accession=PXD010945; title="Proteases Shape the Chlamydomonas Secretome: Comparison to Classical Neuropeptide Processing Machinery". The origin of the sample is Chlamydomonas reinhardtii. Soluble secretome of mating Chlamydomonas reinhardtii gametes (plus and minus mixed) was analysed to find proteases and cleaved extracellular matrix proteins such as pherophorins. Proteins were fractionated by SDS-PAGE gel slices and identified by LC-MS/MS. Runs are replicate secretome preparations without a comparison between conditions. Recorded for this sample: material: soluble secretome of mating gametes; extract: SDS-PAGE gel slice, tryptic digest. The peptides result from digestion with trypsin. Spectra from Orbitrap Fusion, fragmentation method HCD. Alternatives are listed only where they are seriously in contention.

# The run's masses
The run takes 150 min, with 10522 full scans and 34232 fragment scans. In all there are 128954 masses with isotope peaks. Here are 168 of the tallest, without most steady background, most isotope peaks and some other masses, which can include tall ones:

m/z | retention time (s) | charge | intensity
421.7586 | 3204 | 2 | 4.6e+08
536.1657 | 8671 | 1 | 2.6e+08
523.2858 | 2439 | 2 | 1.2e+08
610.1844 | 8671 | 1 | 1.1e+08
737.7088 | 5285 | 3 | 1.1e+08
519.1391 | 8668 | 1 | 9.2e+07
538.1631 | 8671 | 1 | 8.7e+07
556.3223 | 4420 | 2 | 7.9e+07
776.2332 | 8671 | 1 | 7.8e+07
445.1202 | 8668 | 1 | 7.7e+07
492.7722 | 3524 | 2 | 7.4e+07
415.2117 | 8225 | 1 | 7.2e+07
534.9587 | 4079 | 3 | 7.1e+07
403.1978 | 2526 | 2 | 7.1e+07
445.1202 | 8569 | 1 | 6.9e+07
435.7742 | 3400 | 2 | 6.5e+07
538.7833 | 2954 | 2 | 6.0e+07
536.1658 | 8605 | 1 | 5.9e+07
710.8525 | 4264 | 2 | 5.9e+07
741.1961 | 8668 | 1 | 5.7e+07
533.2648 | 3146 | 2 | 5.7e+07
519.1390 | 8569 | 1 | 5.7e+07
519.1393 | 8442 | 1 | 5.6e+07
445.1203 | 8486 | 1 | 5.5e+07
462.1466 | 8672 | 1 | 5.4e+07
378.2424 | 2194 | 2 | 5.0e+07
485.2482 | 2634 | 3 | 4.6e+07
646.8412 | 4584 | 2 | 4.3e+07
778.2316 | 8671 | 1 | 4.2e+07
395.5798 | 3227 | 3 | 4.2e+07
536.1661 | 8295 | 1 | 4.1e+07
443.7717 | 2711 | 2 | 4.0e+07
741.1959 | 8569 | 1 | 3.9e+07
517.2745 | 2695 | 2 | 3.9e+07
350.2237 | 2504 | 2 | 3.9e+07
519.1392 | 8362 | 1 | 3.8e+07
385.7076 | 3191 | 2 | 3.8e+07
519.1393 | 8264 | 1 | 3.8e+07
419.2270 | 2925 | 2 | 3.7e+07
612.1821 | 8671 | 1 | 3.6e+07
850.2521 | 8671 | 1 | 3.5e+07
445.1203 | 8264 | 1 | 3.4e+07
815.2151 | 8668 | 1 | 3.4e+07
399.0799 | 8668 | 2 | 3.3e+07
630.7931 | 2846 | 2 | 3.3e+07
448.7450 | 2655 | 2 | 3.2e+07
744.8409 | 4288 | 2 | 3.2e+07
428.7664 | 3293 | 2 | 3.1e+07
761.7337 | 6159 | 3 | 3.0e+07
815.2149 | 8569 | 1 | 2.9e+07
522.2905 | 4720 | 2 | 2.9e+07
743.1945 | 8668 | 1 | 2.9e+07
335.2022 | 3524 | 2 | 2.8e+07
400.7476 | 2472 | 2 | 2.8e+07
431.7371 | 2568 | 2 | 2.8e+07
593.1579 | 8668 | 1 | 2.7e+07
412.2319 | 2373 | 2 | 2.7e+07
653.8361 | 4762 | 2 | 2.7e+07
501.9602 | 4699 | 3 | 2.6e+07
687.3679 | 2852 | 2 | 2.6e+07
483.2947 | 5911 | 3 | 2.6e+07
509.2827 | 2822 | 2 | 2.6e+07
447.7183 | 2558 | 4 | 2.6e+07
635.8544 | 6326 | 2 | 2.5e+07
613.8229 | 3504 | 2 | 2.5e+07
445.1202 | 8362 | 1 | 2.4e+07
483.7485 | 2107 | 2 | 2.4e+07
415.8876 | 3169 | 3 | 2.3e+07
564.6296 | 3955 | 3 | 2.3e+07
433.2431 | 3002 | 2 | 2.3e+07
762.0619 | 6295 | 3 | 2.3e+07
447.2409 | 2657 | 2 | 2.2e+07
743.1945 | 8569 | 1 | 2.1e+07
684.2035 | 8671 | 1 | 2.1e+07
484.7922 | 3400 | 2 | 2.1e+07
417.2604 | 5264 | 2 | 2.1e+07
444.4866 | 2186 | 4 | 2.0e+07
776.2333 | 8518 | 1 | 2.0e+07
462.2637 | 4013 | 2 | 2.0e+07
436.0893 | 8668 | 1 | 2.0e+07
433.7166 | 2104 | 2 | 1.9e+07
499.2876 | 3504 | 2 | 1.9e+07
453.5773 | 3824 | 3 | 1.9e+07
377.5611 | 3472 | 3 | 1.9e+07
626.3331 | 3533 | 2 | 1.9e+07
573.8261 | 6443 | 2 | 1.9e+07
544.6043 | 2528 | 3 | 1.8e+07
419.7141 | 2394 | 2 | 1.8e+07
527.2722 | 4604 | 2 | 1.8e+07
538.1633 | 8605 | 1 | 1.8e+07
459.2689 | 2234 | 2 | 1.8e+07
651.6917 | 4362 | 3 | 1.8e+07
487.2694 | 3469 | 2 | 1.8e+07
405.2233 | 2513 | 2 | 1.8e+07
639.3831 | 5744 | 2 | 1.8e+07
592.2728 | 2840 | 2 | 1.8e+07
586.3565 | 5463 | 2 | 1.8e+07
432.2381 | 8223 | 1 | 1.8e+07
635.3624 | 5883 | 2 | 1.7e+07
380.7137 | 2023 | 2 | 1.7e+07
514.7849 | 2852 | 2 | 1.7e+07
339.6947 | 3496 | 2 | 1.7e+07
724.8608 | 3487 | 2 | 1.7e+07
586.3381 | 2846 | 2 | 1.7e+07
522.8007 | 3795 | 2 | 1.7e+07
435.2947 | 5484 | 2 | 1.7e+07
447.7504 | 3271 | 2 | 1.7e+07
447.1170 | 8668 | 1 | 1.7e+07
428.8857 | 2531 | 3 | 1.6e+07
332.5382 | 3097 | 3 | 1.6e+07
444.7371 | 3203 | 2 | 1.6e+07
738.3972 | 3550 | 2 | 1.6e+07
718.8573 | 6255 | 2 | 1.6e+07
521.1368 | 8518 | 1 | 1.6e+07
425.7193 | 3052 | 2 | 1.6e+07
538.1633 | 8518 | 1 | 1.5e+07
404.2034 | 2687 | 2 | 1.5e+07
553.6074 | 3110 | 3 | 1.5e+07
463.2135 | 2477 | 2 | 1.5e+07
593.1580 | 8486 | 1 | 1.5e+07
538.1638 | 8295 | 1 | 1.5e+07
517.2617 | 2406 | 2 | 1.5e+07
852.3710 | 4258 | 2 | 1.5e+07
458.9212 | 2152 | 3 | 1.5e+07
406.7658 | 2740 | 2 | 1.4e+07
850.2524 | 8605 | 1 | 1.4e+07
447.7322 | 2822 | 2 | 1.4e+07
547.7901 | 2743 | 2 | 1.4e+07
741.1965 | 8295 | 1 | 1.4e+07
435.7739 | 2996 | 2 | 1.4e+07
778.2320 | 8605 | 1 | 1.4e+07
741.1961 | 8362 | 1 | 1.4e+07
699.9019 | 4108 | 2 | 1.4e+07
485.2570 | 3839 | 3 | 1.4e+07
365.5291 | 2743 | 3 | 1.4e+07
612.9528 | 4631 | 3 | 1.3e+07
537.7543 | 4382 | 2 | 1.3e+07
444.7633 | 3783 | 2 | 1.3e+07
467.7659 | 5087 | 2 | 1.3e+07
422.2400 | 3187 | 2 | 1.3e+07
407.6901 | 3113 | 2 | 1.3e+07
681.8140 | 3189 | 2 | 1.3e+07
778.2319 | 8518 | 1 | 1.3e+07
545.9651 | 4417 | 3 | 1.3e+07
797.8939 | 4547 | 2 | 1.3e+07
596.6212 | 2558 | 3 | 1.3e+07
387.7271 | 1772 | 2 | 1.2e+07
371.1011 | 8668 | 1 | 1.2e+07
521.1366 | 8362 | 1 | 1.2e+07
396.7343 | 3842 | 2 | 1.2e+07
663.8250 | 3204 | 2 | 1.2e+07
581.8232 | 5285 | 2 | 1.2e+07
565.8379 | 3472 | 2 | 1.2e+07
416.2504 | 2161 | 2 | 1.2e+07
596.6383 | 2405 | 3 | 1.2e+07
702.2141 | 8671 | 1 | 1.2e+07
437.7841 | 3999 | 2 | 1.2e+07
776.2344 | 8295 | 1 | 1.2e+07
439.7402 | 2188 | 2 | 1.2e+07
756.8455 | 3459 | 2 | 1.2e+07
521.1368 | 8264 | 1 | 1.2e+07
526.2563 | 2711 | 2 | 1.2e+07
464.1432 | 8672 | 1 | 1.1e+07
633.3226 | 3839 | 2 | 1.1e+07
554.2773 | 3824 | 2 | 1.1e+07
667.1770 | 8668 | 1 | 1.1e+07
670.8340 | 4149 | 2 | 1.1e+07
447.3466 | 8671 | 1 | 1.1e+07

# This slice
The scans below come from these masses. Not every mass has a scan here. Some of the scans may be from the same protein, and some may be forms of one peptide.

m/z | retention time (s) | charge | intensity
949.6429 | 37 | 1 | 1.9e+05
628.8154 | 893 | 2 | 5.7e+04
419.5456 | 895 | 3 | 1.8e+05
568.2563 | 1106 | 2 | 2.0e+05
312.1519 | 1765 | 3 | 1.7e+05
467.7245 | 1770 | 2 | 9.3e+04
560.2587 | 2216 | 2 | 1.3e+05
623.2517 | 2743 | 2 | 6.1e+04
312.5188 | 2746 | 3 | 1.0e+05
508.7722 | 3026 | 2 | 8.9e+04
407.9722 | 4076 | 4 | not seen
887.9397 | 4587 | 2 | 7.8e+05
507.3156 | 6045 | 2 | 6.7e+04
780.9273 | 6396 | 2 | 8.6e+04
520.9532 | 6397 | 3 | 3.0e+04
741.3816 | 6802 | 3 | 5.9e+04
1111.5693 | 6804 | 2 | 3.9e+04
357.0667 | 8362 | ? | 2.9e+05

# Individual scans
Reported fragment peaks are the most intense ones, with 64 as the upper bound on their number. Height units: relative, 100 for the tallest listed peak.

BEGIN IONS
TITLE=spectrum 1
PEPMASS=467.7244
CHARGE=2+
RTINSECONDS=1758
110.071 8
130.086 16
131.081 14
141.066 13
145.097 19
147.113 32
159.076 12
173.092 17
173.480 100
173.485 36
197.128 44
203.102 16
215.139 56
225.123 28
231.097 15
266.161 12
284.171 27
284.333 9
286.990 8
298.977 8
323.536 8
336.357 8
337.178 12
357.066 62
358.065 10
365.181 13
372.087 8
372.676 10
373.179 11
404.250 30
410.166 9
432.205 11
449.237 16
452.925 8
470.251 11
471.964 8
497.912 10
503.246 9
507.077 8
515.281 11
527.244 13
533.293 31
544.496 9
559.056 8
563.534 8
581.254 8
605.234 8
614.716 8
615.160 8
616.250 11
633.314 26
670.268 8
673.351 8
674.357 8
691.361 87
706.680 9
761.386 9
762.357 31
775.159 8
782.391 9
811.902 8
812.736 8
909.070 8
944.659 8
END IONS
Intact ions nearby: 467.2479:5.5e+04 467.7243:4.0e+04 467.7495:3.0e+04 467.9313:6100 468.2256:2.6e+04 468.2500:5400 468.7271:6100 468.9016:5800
Possible identities: {"ATEYWHK": "very strong, 99%"}
Protein: Aminotransferase class V domain-containing protein (CHLRE_01g005150v5, A8JFY9)
Fragment assignments: imm H 110.071, y(1)-17 130.086, a(2) 145.097, y(1) 147.113, b(2) 173.092, y(2)-18 266.161, y(2) 284.171, y(5)-18^2 372.676, y(6)^2 432.205, y(3) 470.251, y(4) 633.314, y(5) 762.357

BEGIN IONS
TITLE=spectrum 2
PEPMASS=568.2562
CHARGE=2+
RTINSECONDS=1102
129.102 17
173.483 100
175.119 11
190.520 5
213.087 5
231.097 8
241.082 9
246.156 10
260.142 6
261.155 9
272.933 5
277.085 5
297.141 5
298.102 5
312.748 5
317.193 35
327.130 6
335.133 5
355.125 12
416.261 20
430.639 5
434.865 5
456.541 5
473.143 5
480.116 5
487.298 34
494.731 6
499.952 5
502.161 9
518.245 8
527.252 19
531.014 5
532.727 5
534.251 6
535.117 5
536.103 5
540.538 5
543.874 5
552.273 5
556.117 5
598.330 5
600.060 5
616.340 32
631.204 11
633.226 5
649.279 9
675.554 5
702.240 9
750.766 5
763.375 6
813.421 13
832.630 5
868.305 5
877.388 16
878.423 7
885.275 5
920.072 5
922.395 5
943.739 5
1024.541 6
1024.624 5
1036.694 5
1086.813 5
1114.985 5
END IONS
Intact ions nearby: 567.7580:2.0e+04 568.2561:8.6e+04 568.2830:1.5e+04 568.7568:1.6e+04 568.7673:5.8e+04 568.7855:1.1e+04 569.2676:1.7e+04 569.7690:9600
Possible identities: {"EEGGM[Oxidation]EAVAAR": "very strong, 99%"}
Protein: Aminotransferase class V domain-containing protein (CHLRE_01g005150v5, A8JFY9)
Fragment assignments: y(1) 175.119, a(2) 231.097, b(2)-18 241.082, y(2) 246.156, b(3)-18 298.102, y(3) 317.193, b(4)-18 355.125, y(4) 416.261, y(5) 487.298, y(10)-18^2 494.731, b(5)-18 502.161, y(6)-18 598.330, y(6) 616.340, b(6)-18 631.204, b(7)-18 702.240, y(7) 763.375, y(9)-64 813.421

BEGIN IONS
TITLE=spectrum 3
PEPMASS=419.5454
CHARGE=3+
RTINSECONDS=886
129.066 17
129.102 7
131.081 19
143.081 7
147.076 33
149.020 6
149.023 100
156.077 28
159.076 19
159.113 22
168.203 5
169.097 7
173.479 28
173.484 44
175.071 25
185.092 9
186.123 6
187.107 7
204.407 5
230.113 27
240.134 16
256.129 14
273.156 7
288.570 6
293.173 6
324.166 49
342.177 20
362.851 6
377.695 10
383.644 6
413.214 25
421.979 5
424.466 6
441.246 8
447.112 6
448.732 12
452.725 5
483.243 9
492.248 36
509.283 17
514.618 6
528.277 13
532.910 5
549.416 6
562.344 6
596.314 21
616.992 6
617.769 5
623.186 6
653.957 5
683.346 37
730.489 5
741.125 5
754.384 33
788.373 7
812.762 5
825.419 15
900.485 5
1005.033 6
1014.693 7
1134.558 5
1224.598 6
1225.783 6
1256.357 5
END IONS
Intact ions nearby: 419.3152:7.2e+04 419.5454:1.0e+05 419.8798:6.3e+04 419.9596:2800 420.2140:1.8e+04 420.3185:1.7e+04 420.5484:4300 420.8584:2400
Possible identities: {"SSVSAAASSGKPAH": "very strong, 99%"}
Protein: Ribulose-phosphate 3-epimerase (CHLRE_02g116450v5, A0A2K3E3B4)
Fragment assignments: internal SA-28 131.081, internal AA 143.081, a(2) 147.076, y(1) 156.077, internal SA 159.076, internal SV-28 159.113, internal PA 169.097, b(2) 175.071, internal GK 186.123, internal SV 187.107, internal SAA 230.113, b(3)-18 256.129, internal SGK 273.156, y(3) 324.166, y(7)^2 342.177, y(8)^2 377.695, y(9)^2 413.214, y(10)^2 448.732, y(11)-18^2 483.243, y(11)^2 492.248, y(5) 509.283, y(6) 596.314, y(7) 683.346, y(8) 754.384, y(9) 825.419

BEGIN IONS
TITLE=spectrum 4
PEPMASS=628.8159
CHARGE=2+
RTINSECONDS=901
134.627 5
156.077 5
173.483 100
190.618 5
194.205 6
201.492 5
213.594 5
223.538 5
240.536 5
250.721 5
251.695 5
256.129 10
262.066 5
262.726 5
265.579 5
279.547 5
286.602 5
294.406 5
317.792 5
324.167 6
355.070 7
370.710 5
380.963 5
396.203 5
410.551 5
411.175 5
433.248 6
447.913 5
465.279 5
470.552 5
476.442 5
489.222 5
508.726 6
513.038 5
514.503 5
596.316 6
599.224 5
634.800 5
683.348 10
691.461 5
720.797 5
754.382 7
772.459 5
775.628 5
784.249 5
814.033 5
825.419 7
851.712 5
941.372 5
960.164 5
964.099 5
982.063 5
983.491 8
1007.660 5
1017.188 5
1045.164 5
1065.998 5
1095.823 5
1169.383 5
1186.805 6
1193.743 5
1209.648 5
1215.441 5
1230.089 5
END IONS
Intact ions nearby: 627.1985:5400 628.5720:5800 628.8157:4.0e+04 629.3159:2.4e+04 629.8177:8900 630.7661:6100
The same neutral mass as scan 3, in a different charge state and at about the same time. Recurring here: scan 3's y(1), y(3), y(6), y(7), y(8) and y(9).
Possible identities: {"SSVSAAASSGKPAH": "strong, 90%"}
Protein: Ribulose-phosphate 3-epimerase (CHLRE_02g116450v5, A0A2K3E3B4)
Fragment assignments: y(1) 156.077, b(3)-18 256.129, y(3) 324.167, y(6) 596.316, y(7) 683.348, y(8) 754.382, y(9) 825.419, y(11) 983.491

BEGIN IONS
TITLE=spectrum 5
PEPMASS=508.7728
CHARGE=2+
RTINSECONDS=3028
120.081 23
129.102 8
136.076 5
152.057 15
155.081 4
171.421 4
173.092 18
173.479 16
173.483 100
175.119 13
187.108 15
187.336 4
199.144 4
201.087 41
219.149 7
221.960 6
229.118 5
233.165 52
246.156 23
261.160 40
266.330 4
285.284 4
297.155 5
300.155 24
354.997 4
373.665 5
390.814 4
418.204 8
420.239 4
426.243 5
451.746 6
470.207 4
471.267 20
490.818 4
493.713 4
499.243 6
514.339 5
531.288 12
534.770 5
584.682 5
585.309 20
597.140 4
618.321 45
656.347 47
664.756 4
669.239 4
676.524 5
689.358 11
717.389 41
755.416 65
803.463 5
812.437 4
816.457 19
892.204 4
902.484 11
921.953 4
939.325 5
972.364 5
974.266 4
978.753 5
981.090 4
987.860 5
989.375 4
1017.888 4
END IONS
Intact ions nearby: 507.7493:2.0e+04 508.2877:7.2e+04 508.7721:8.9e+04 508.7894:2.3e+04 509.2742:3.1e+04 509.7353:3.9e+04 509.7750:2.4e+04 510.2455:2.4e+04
Possible identities: {"AEVVSLGDAR": "very strong, 99%"}
Protein: Uncharacterized protein (CHLRE_07g312750v5, A8I5Y2)
Fragment assignments: a(2) 173.092, y(1) 175.119, b(2) 201.087, y(2) 246.156, b(3) 300.155, y(4) 418.204, y(5) 531.288, y(6) 618.321, y(7) 717.389, y(8) 816.457
Another precursor seems to contribute: IFVANPAQR/2 at m/z 508.29, with b(2) 261.160, y(4) 471.267, y(5) 585.309, y(6) 656.347, y(7) 755.416, y(8) 902.484

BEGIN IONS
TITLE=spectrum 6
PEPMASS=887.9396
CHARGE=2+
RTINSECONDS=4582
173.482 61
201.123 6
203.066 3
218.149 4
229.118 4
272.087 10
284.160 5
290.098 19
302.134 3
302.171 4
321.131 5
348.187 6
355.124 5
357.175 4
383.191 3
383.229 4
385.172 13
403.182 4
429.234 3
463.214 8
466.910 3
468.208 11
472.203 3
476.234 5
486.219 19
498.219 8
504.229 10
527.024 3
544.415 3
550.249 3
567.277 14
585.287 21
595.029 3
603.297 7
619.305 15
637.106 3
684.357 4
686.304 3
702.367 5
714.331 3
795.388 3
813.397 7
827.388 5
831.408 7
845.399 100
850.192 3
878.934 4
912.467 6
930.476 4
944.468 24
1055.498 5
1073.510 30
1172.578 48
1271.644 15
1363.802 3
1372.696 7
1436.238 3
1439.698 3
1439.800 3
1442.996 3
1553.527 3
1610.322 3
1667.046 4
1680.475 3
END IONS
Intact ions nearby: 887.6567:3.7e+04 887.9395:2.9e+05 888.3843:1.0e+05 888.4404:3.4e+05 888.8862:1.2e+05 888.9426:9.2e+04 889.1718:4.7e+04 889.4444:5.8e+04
Possible identities: {"SDSLTVVEVPEGVDSNK": "very strong, 99%"}
Protein: Aminotransferase class V domain-containing protein (CHLRE_01g005150v5, A8JFY9)
Fragment assignments: internal SL 201.123, b(2) 203.066, internal VE 229.118, b(3)-18 272.087, internal SLT-18 284.160, b(3) 290.098, internal VDS 302.134, internal SLT 302.171, y(3) 348.187, internal VPEG 383.191, b(4)-18 385.172, b(4) 403.182, internal TVVE 429.234, y(4) 463.214, a(5) 476.234, b(5)-18 486.219, internal PEGVD 498.219, b(5) 504.229, b(6)-18 585.287, b(6) 603.297, y(6) 619.305, b(7)-18 684.357, b(7) 702.367, b(8)-18 813.397, y(8)-18 827.388, b(8) 831.408, y(8) 845.399, p-18^2 878.934, b(9)-18 912.467, b(9) 930.476, y(9) 944.468, y(10)-18 1055.498, y(10) 1073.510, y(11) 1172.578, y(12) 1271.644, y(13) 1372.696

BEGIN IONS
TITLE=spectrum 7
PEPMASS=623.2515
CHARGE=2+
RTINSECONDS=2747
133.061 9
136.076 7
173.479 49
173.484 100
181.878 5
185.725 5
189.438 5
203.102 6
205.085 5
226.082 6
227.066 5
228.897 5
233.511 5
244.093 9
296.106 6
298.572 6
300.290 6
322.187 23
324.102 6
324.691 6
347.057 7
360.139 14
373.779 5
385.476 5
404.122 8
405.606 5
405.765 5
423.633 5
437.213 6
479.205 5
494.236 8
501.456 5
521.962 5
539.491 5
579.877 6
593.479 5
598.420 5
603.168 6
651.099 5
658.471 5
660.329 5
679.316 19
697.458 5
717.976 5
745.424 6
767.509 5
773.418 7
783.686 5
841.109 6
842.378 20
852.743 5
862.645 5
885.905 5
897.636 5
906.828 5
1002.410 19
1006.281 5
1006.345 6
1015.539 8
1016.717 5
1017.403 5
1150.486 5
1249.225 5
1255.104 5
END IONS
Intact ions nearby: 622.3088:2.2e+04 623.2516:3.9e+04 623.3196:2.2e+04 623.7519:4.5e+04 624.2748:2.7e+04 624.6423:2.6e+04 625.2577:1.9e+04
Possible identities: {"DQC[Carbamidomethyl]YNAGDFR": "very strong, 99%"}
Protein: RIB72 protein (CHLRE_02g091700v5, Q8LKK4)
Fragment assignments: imm Y 136.076, b(2)-18 226.082, b(2)-17 227.066, b(2) 244.093, y(2) 322.187, b(3) 404.122, y(3) 437.213, y(4) 494.236, y(6) 679.316, y(7) 842.378, y(8) 1002.410
Another precursor seems to contribute: TEELLAAQQDK/2 at m/z 623.32, with b(3) 360.139, y(6) 660.329, y(7) 773.418, y(9) 1015.539

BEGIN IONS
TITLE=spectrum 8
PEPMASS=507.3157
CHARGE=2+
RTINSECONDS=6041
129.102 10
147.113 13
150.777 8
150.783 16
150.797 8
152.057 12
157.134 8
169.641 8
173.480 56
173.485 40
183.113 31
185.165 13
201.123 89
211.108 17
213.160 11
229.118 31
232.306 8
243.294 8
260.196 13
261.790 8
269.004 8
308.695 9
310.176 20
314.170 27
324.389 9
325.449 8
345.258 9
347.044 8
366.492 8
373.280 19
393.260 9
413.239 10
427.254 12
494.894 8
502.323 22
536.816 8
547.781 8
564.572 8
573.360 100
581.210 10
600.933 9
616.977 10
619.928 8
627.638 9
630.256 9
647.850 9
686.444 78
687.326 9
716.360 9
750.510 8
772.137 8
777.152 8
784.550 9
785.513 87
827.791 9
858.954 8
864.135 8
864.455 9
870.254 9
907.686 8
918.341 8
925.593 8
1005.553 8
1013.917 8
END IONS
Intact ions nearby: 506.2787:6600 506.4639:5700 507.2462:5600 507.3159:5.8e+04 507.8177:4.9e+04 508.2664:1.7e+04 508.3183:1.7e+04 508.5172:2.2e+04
Possible identities: {"EVVLAEILK": "very strong, 99%"}
Protein: BPL/LPL catalytic domain-containing protein (CHLRE_09g406000v5, A0A2K3DFA3)
Fragment assignments: y(1)-18 129.102, y(1) 147.113, internal VL-28 185.165, a(2) 201.123, b(2)-18 211.108, internal VL 213.160, b(2) 229.118, y(2) 260.196, b(3)-18 310.176, internal LAE 314.170, y(3) 373.280, y(7)^2 393.260, internal VLAE 413.239, internal LAEI 427.254, y(4) 502.323, y(5) 573.360, y(6) 686.444, y(7) 785.513

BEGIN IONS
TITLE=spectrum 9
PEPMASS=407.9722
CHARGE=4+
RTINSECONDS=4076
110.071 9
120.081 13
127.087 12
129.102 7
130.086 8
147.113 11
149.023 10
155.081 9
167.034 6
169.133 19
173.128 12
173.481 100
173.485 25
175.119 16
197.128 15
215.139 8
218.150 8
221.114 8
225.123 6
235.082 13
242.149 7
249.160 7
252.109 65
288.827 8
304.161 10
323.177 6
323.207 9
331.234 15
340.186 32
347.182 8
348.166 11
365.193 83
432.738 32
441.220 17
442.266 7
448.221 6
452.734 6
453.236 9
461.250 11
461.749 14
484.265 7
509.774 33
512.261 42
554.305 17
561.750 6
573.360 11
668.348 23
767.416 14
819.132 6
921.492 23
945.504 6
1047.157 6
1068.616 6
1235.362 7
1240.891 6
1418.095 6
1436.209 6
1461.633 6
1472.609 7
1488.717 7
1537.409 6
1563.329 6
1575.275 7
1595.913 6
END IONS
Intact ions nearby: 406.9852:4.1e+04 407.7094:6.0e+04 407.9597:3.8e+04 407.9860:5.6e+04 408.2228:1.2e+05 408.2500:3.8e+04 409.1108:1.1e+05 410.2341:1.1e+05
Possible identities: {"NHLFVPGPVNIHER": "very strong, 99%"}
Protein: Aminotransferase class V domain-containing protein (CHLRE_01g005150v5, A8JFY9)
Fragment assignments: imm H 110.071, imm F 120.081, internal PG-28 127.087, internal PG 155.081, internal VP-28 169.133, y(1) 175.119, internal VP 197.128, y(3)^2 221.114, b(2)-17 235.082, b(2) 252.109, y(7)^3 288.827, y(2) 304.161, y(9)^3 340.186, b(3)-18 347.182, b(3)-17 348.166, b(3) 365.193, y(7)^2 432.738, y(3) 441.220, y(8)-17^2 452.734, y(8)^2 461.250, a(4) 484.265, y(9)^2 509.774, b(4) 512.261, y(4) 554.305, y(5) 668.348, y(6) 767.416, y(8) 921.492

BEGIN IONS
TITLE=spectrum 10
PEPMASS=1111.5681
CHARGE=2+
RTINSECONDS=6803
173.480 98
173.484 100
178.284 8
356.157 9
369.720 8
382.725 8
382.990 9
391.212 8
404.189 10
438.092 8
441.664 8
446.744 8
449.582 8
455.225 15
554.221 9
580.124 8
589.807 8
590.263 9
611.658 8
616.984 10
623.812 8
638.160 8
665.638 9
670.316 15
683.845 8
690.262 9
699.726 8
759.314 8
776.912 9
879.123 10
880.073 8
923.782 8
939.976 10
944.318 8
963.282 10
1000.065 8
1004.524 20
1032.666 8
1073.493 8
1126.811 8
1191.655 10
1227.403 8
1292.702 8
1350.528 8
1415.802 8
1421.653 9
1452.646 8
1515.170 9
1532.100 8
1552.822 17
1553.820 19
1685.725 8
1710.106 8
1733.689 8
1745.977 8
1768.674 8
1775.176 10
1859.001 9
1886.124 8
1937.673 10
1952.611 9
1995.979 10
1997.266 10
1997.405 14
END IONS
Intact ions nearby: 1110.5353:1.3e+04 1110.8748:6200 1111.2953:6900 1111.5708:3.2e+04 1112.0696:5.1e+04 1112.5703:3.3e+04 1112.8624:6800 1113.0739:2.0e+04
Possible identities: {"TNPSGNVPYTPC[Carbamidomethyl]LSLLYGLR": "weak, 60%"}
Protein: Aminotransferase class V domain-containing protein (CHLRE_01g005150v5, A8JFY9), if the peptide is right
Fragment assignments: b(6)-17 554.221, b(7) 670.316, y(13)^2 776.912, y(10) 1191.655, y(11) 1292.702, y(13) 1552.822, y(13) 13C 1553.820

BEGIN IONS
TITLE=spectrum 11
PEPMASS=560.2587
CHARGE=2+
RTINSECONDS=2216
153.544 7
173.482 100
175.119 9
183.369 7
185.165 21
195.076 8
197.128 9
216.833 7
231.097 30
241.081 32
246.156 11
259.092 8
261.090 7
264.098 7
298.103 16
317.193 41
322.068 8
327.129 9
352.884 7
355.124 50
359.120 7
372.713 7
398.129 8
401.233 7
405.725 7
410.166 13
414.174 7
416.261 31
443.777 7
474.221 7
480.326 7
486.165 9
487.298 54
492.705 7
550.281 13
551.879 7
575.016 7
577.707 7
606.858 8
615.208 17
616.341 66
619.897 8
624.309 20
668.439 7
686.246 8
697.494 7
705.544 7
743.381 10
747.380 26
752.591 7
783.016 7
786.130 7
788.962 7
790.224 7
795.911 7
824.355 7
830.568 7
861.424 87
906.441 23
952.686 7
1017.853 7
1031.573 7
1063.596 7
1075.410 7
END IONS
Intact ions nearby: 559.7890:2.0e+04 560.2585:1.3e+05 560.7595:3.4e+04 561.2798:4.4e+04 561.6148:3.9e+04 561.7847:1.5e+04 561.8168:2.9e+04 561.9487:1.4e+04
Against scan 2, the neutral mass is about 16.00 Da lighter. Shared peaks include scan 2's y(1), y(2), y(3), y(4), y(5) and y(6). Moved by the same mass: that scan's y(7) to 747.380.
Possible identities: {"EEGGMEAVAAR": "very strong, 99%"}
Protein: Aminotransferase class V domain-containing protein (CHLRE_01g005150v5, A8JFY9)
Fragment assignments: y(1) 175.119, a(2) 231.097, b(2)-18 241.081, y(2) 246.156, b(2) 259.092, internal ME 261.090, b(3)-18 298.103, y(3) 317.193, b(4)-18 355.124, y(4) 416.261, b(5)-18 486.165, y(5) 487.298, b(6)-18 615.208, y(6) 616.341, b(7)-18 686.246, y(7) 747.380, y(9) 861.424

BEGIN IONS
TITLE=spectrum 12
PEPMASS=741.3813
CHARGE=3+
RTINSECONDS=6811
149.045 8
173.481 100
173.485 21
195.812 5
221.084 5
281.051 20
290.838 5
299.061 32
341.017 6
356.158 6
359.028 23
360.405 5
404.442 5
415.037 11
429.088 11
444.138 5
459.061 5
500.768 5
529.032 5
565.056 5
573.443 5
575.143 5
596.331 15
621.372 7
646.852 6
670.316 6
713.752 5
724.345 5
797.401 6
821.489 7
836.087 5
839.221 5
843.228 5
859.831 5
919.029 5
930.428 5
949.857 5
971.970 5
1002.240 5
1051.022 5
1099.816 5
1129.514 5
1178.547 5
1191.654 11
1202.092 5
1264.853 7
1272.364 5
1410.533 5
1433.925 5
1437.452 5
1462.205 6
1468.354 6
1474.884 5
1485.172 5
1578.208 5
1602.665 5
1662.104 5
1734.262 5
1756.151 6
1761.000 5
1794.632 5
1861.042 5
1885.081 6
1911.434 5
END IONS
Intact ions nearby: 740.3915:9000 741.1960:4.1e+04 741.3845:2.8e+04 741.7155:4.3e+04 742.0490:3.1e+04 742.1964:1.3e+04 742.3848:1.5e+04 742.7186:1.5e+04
Possible identities: {"TNPSGNVPYTPC[Carbamidomethyl]LSLLYGLR": "strong, 90%"}
Protein: Aminotransferase class V domain-containing protein (CHLRE_01g005150v5, A8JFY9)
Fragment assignments: y(10)^2 596.331, y(5) 621.372, y(11)^2 646.852, b(7) 670.316, y(7) 821.489, b(9) 930.428, y(10) 1191.654

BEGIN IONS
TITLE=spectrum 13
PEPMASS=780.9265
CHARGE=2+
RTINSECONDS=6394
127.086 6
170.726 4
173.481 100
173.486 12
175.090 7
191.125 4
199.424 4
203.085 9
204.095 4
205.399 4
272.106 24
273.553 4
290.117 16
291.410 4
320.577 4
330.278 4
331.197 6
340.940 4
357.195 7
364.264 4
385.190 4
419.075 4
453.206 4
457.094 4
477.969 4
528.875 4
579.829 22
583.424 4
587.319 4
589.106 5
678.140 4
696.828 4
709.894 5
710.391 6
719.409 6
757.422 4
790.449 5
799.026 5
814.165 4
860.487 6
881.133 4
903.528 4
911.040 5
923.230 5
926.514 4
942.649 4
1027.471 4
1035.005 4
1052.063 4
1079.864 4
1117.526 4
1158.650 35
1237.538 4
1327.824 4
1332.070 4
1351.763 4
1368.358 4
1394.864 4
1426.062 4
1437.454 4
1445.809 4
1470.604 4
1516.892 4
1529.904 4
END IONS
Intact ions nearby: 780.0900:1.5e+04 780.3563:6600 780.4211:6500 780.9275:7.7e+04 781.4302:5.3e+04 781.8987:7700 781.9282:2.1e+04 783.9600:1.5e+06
Possible identities: {"AMSLPTGLAFVAASPK": "strong, 90%"}
Protein: Aminotransferase class V domain-containing protein (CHLRE_01g005150v5, A8JFY9)
Fragment assignments: a(2) 175.090, b(2) 203.085, b(3)-18 272.106, b(3) 290.117, y(3) 331.197, b(4)-18 385.190, y(12)^2 579.829, internal PTGLAF 587.319, y(7) 719.409, y(8) 790.449, y(9) 903.528, y(12) 1158.650

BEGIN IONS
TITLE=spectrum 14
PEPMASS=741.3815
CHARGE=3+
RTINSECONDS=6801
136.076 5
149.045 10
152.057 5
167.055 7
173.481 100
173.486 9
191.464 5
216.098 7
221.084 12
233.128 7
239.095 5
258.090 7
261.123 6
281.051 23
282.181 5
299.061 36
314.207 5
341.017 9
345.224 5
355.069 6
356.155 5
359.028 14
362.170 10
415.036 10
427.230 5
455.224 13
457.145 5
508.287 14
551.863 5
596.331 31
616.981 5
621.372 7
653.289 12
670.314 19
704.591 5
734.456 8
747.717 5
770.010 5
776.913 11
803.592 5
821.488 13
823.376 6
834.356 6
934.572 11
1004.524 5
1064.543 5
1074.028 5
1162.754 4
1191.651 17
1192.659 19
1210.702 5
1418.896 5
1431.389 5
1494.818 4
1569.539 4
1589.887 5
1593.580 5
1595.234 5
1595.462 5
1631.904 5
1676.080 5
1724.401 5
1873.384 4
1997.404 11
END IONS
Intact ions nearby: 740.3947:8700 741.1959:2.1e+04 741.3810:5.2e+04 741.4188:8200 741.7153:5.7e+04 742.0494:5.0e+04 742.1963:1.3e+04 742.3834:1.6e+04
Same precursor as scan 12 and at about the same time. Recurring here: that scan's b(7), y(5), y(7), y(10) and y(10)^2.
Possible identities: {"TNPSGNVPYTPC[Carbamidomethyl]LSLLYGLR": "strong, 90%"}
Protein: Aminotransferase class V domain-containing protein (CHLRE_01g005150v5, A8JFY9)
Fragment assignments: imm Y 136.076, b(2) 216.098, internal LSL 314.207, y(3) 345.224, internal NPSG 356.155, internal PYT 362.170, internal PSGNV 455.224, y(4) 508.287, y(10)^2 596.331, y(5) 621.372, b(7)-17 653.289, b(7) 670.314, y(6) 734.456, y(13)^2 776.913, y(7) 821.488, y(8) 934.572, y(10) 1191.651, y(10) 13C 1192.659

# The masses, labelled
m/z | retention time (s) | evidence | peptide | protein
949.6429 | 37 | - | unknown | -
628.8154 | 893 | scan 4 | SSVSAAASSGKPAH | Ribulose-phosphate 3-epimerase (A0A2K3E3B4)
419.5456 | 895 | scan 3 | SSVSAAASSGKPAH | Ribulose-phosphate 3-epimerase (A0A2K3E3B4)
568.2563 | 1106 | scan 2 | EEGGM[Oxidation]EAVAAR | Aminotransferase class V domain-containing protein (A8JFY9)
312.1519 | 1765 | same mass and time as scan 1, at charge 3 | ATEYWHK | Aminotransferase class V domain-containing protein (A8JFY9)
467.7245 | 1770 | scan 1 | ATEYWHK | Aminotransferase class V domain-containing protein (A8JFY9)
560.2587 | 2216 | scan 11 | EEGGMEAVAAR | Aminotransferase class V domain-containing protein (A8JFY9)
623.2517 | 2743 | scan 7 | DQC[Carbamidomethyl]YNAGDFR | RIB72 protein (Q8LKK4)
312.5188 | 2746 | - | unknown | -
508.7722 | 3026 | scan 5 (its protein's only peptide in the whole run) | AEVVSLGDAR | Uncharacterized protein (A8I5Y2) (rests on one peptide)
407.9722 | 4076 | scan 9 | NHLFVPGPVNIHER | Aminotransferase class V domain-containing protein (A8JFY9)
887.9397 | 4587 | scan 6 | SDSLTVVEVPEGVDSNK | Aminotransferase class V domain-containing protein (A8JFY9)
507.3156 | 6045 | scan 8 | EVVLAEILK | BPL/LPL catalytic domain-containing protein (A0A2K3DFA3)
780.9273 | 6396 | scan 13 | AMSLPTGLAFVAASPK | Aminotransferase class V domain-containing protein (A8JFY9)
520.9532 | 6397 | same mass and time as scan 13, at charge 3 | AMSLPTGLAFVAASPK | Aminotransferase class V domain-containing protein (A8JFY9)
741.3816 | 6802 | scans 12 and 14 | TNPSGNVPYTPC[Carbamidomethyl]LSLLYGLR | Aminotransferase class V domain-containing protein (A8JFY9)
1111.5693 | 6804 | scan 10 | TNPSGNVPYTPC[Carbamidomethyl]LSLLYGLR (uncertain) | Aminotransferase class V domain-containing protein (A8JFY9), if the peptide is right
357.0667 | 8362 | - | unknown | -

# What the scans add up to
- Scans 1, 2, 6, 9, 11, 12, 13 and 14: 6 peptides of Aminotransferase class V domain-containing protein (CHLRE_01g005150v5, A8JFY9). These scans cover residues 53-66, 245-260, 283-302, 310-320, 348-364 and 429-435 of its 448 residues. Scan 10 may belong here too.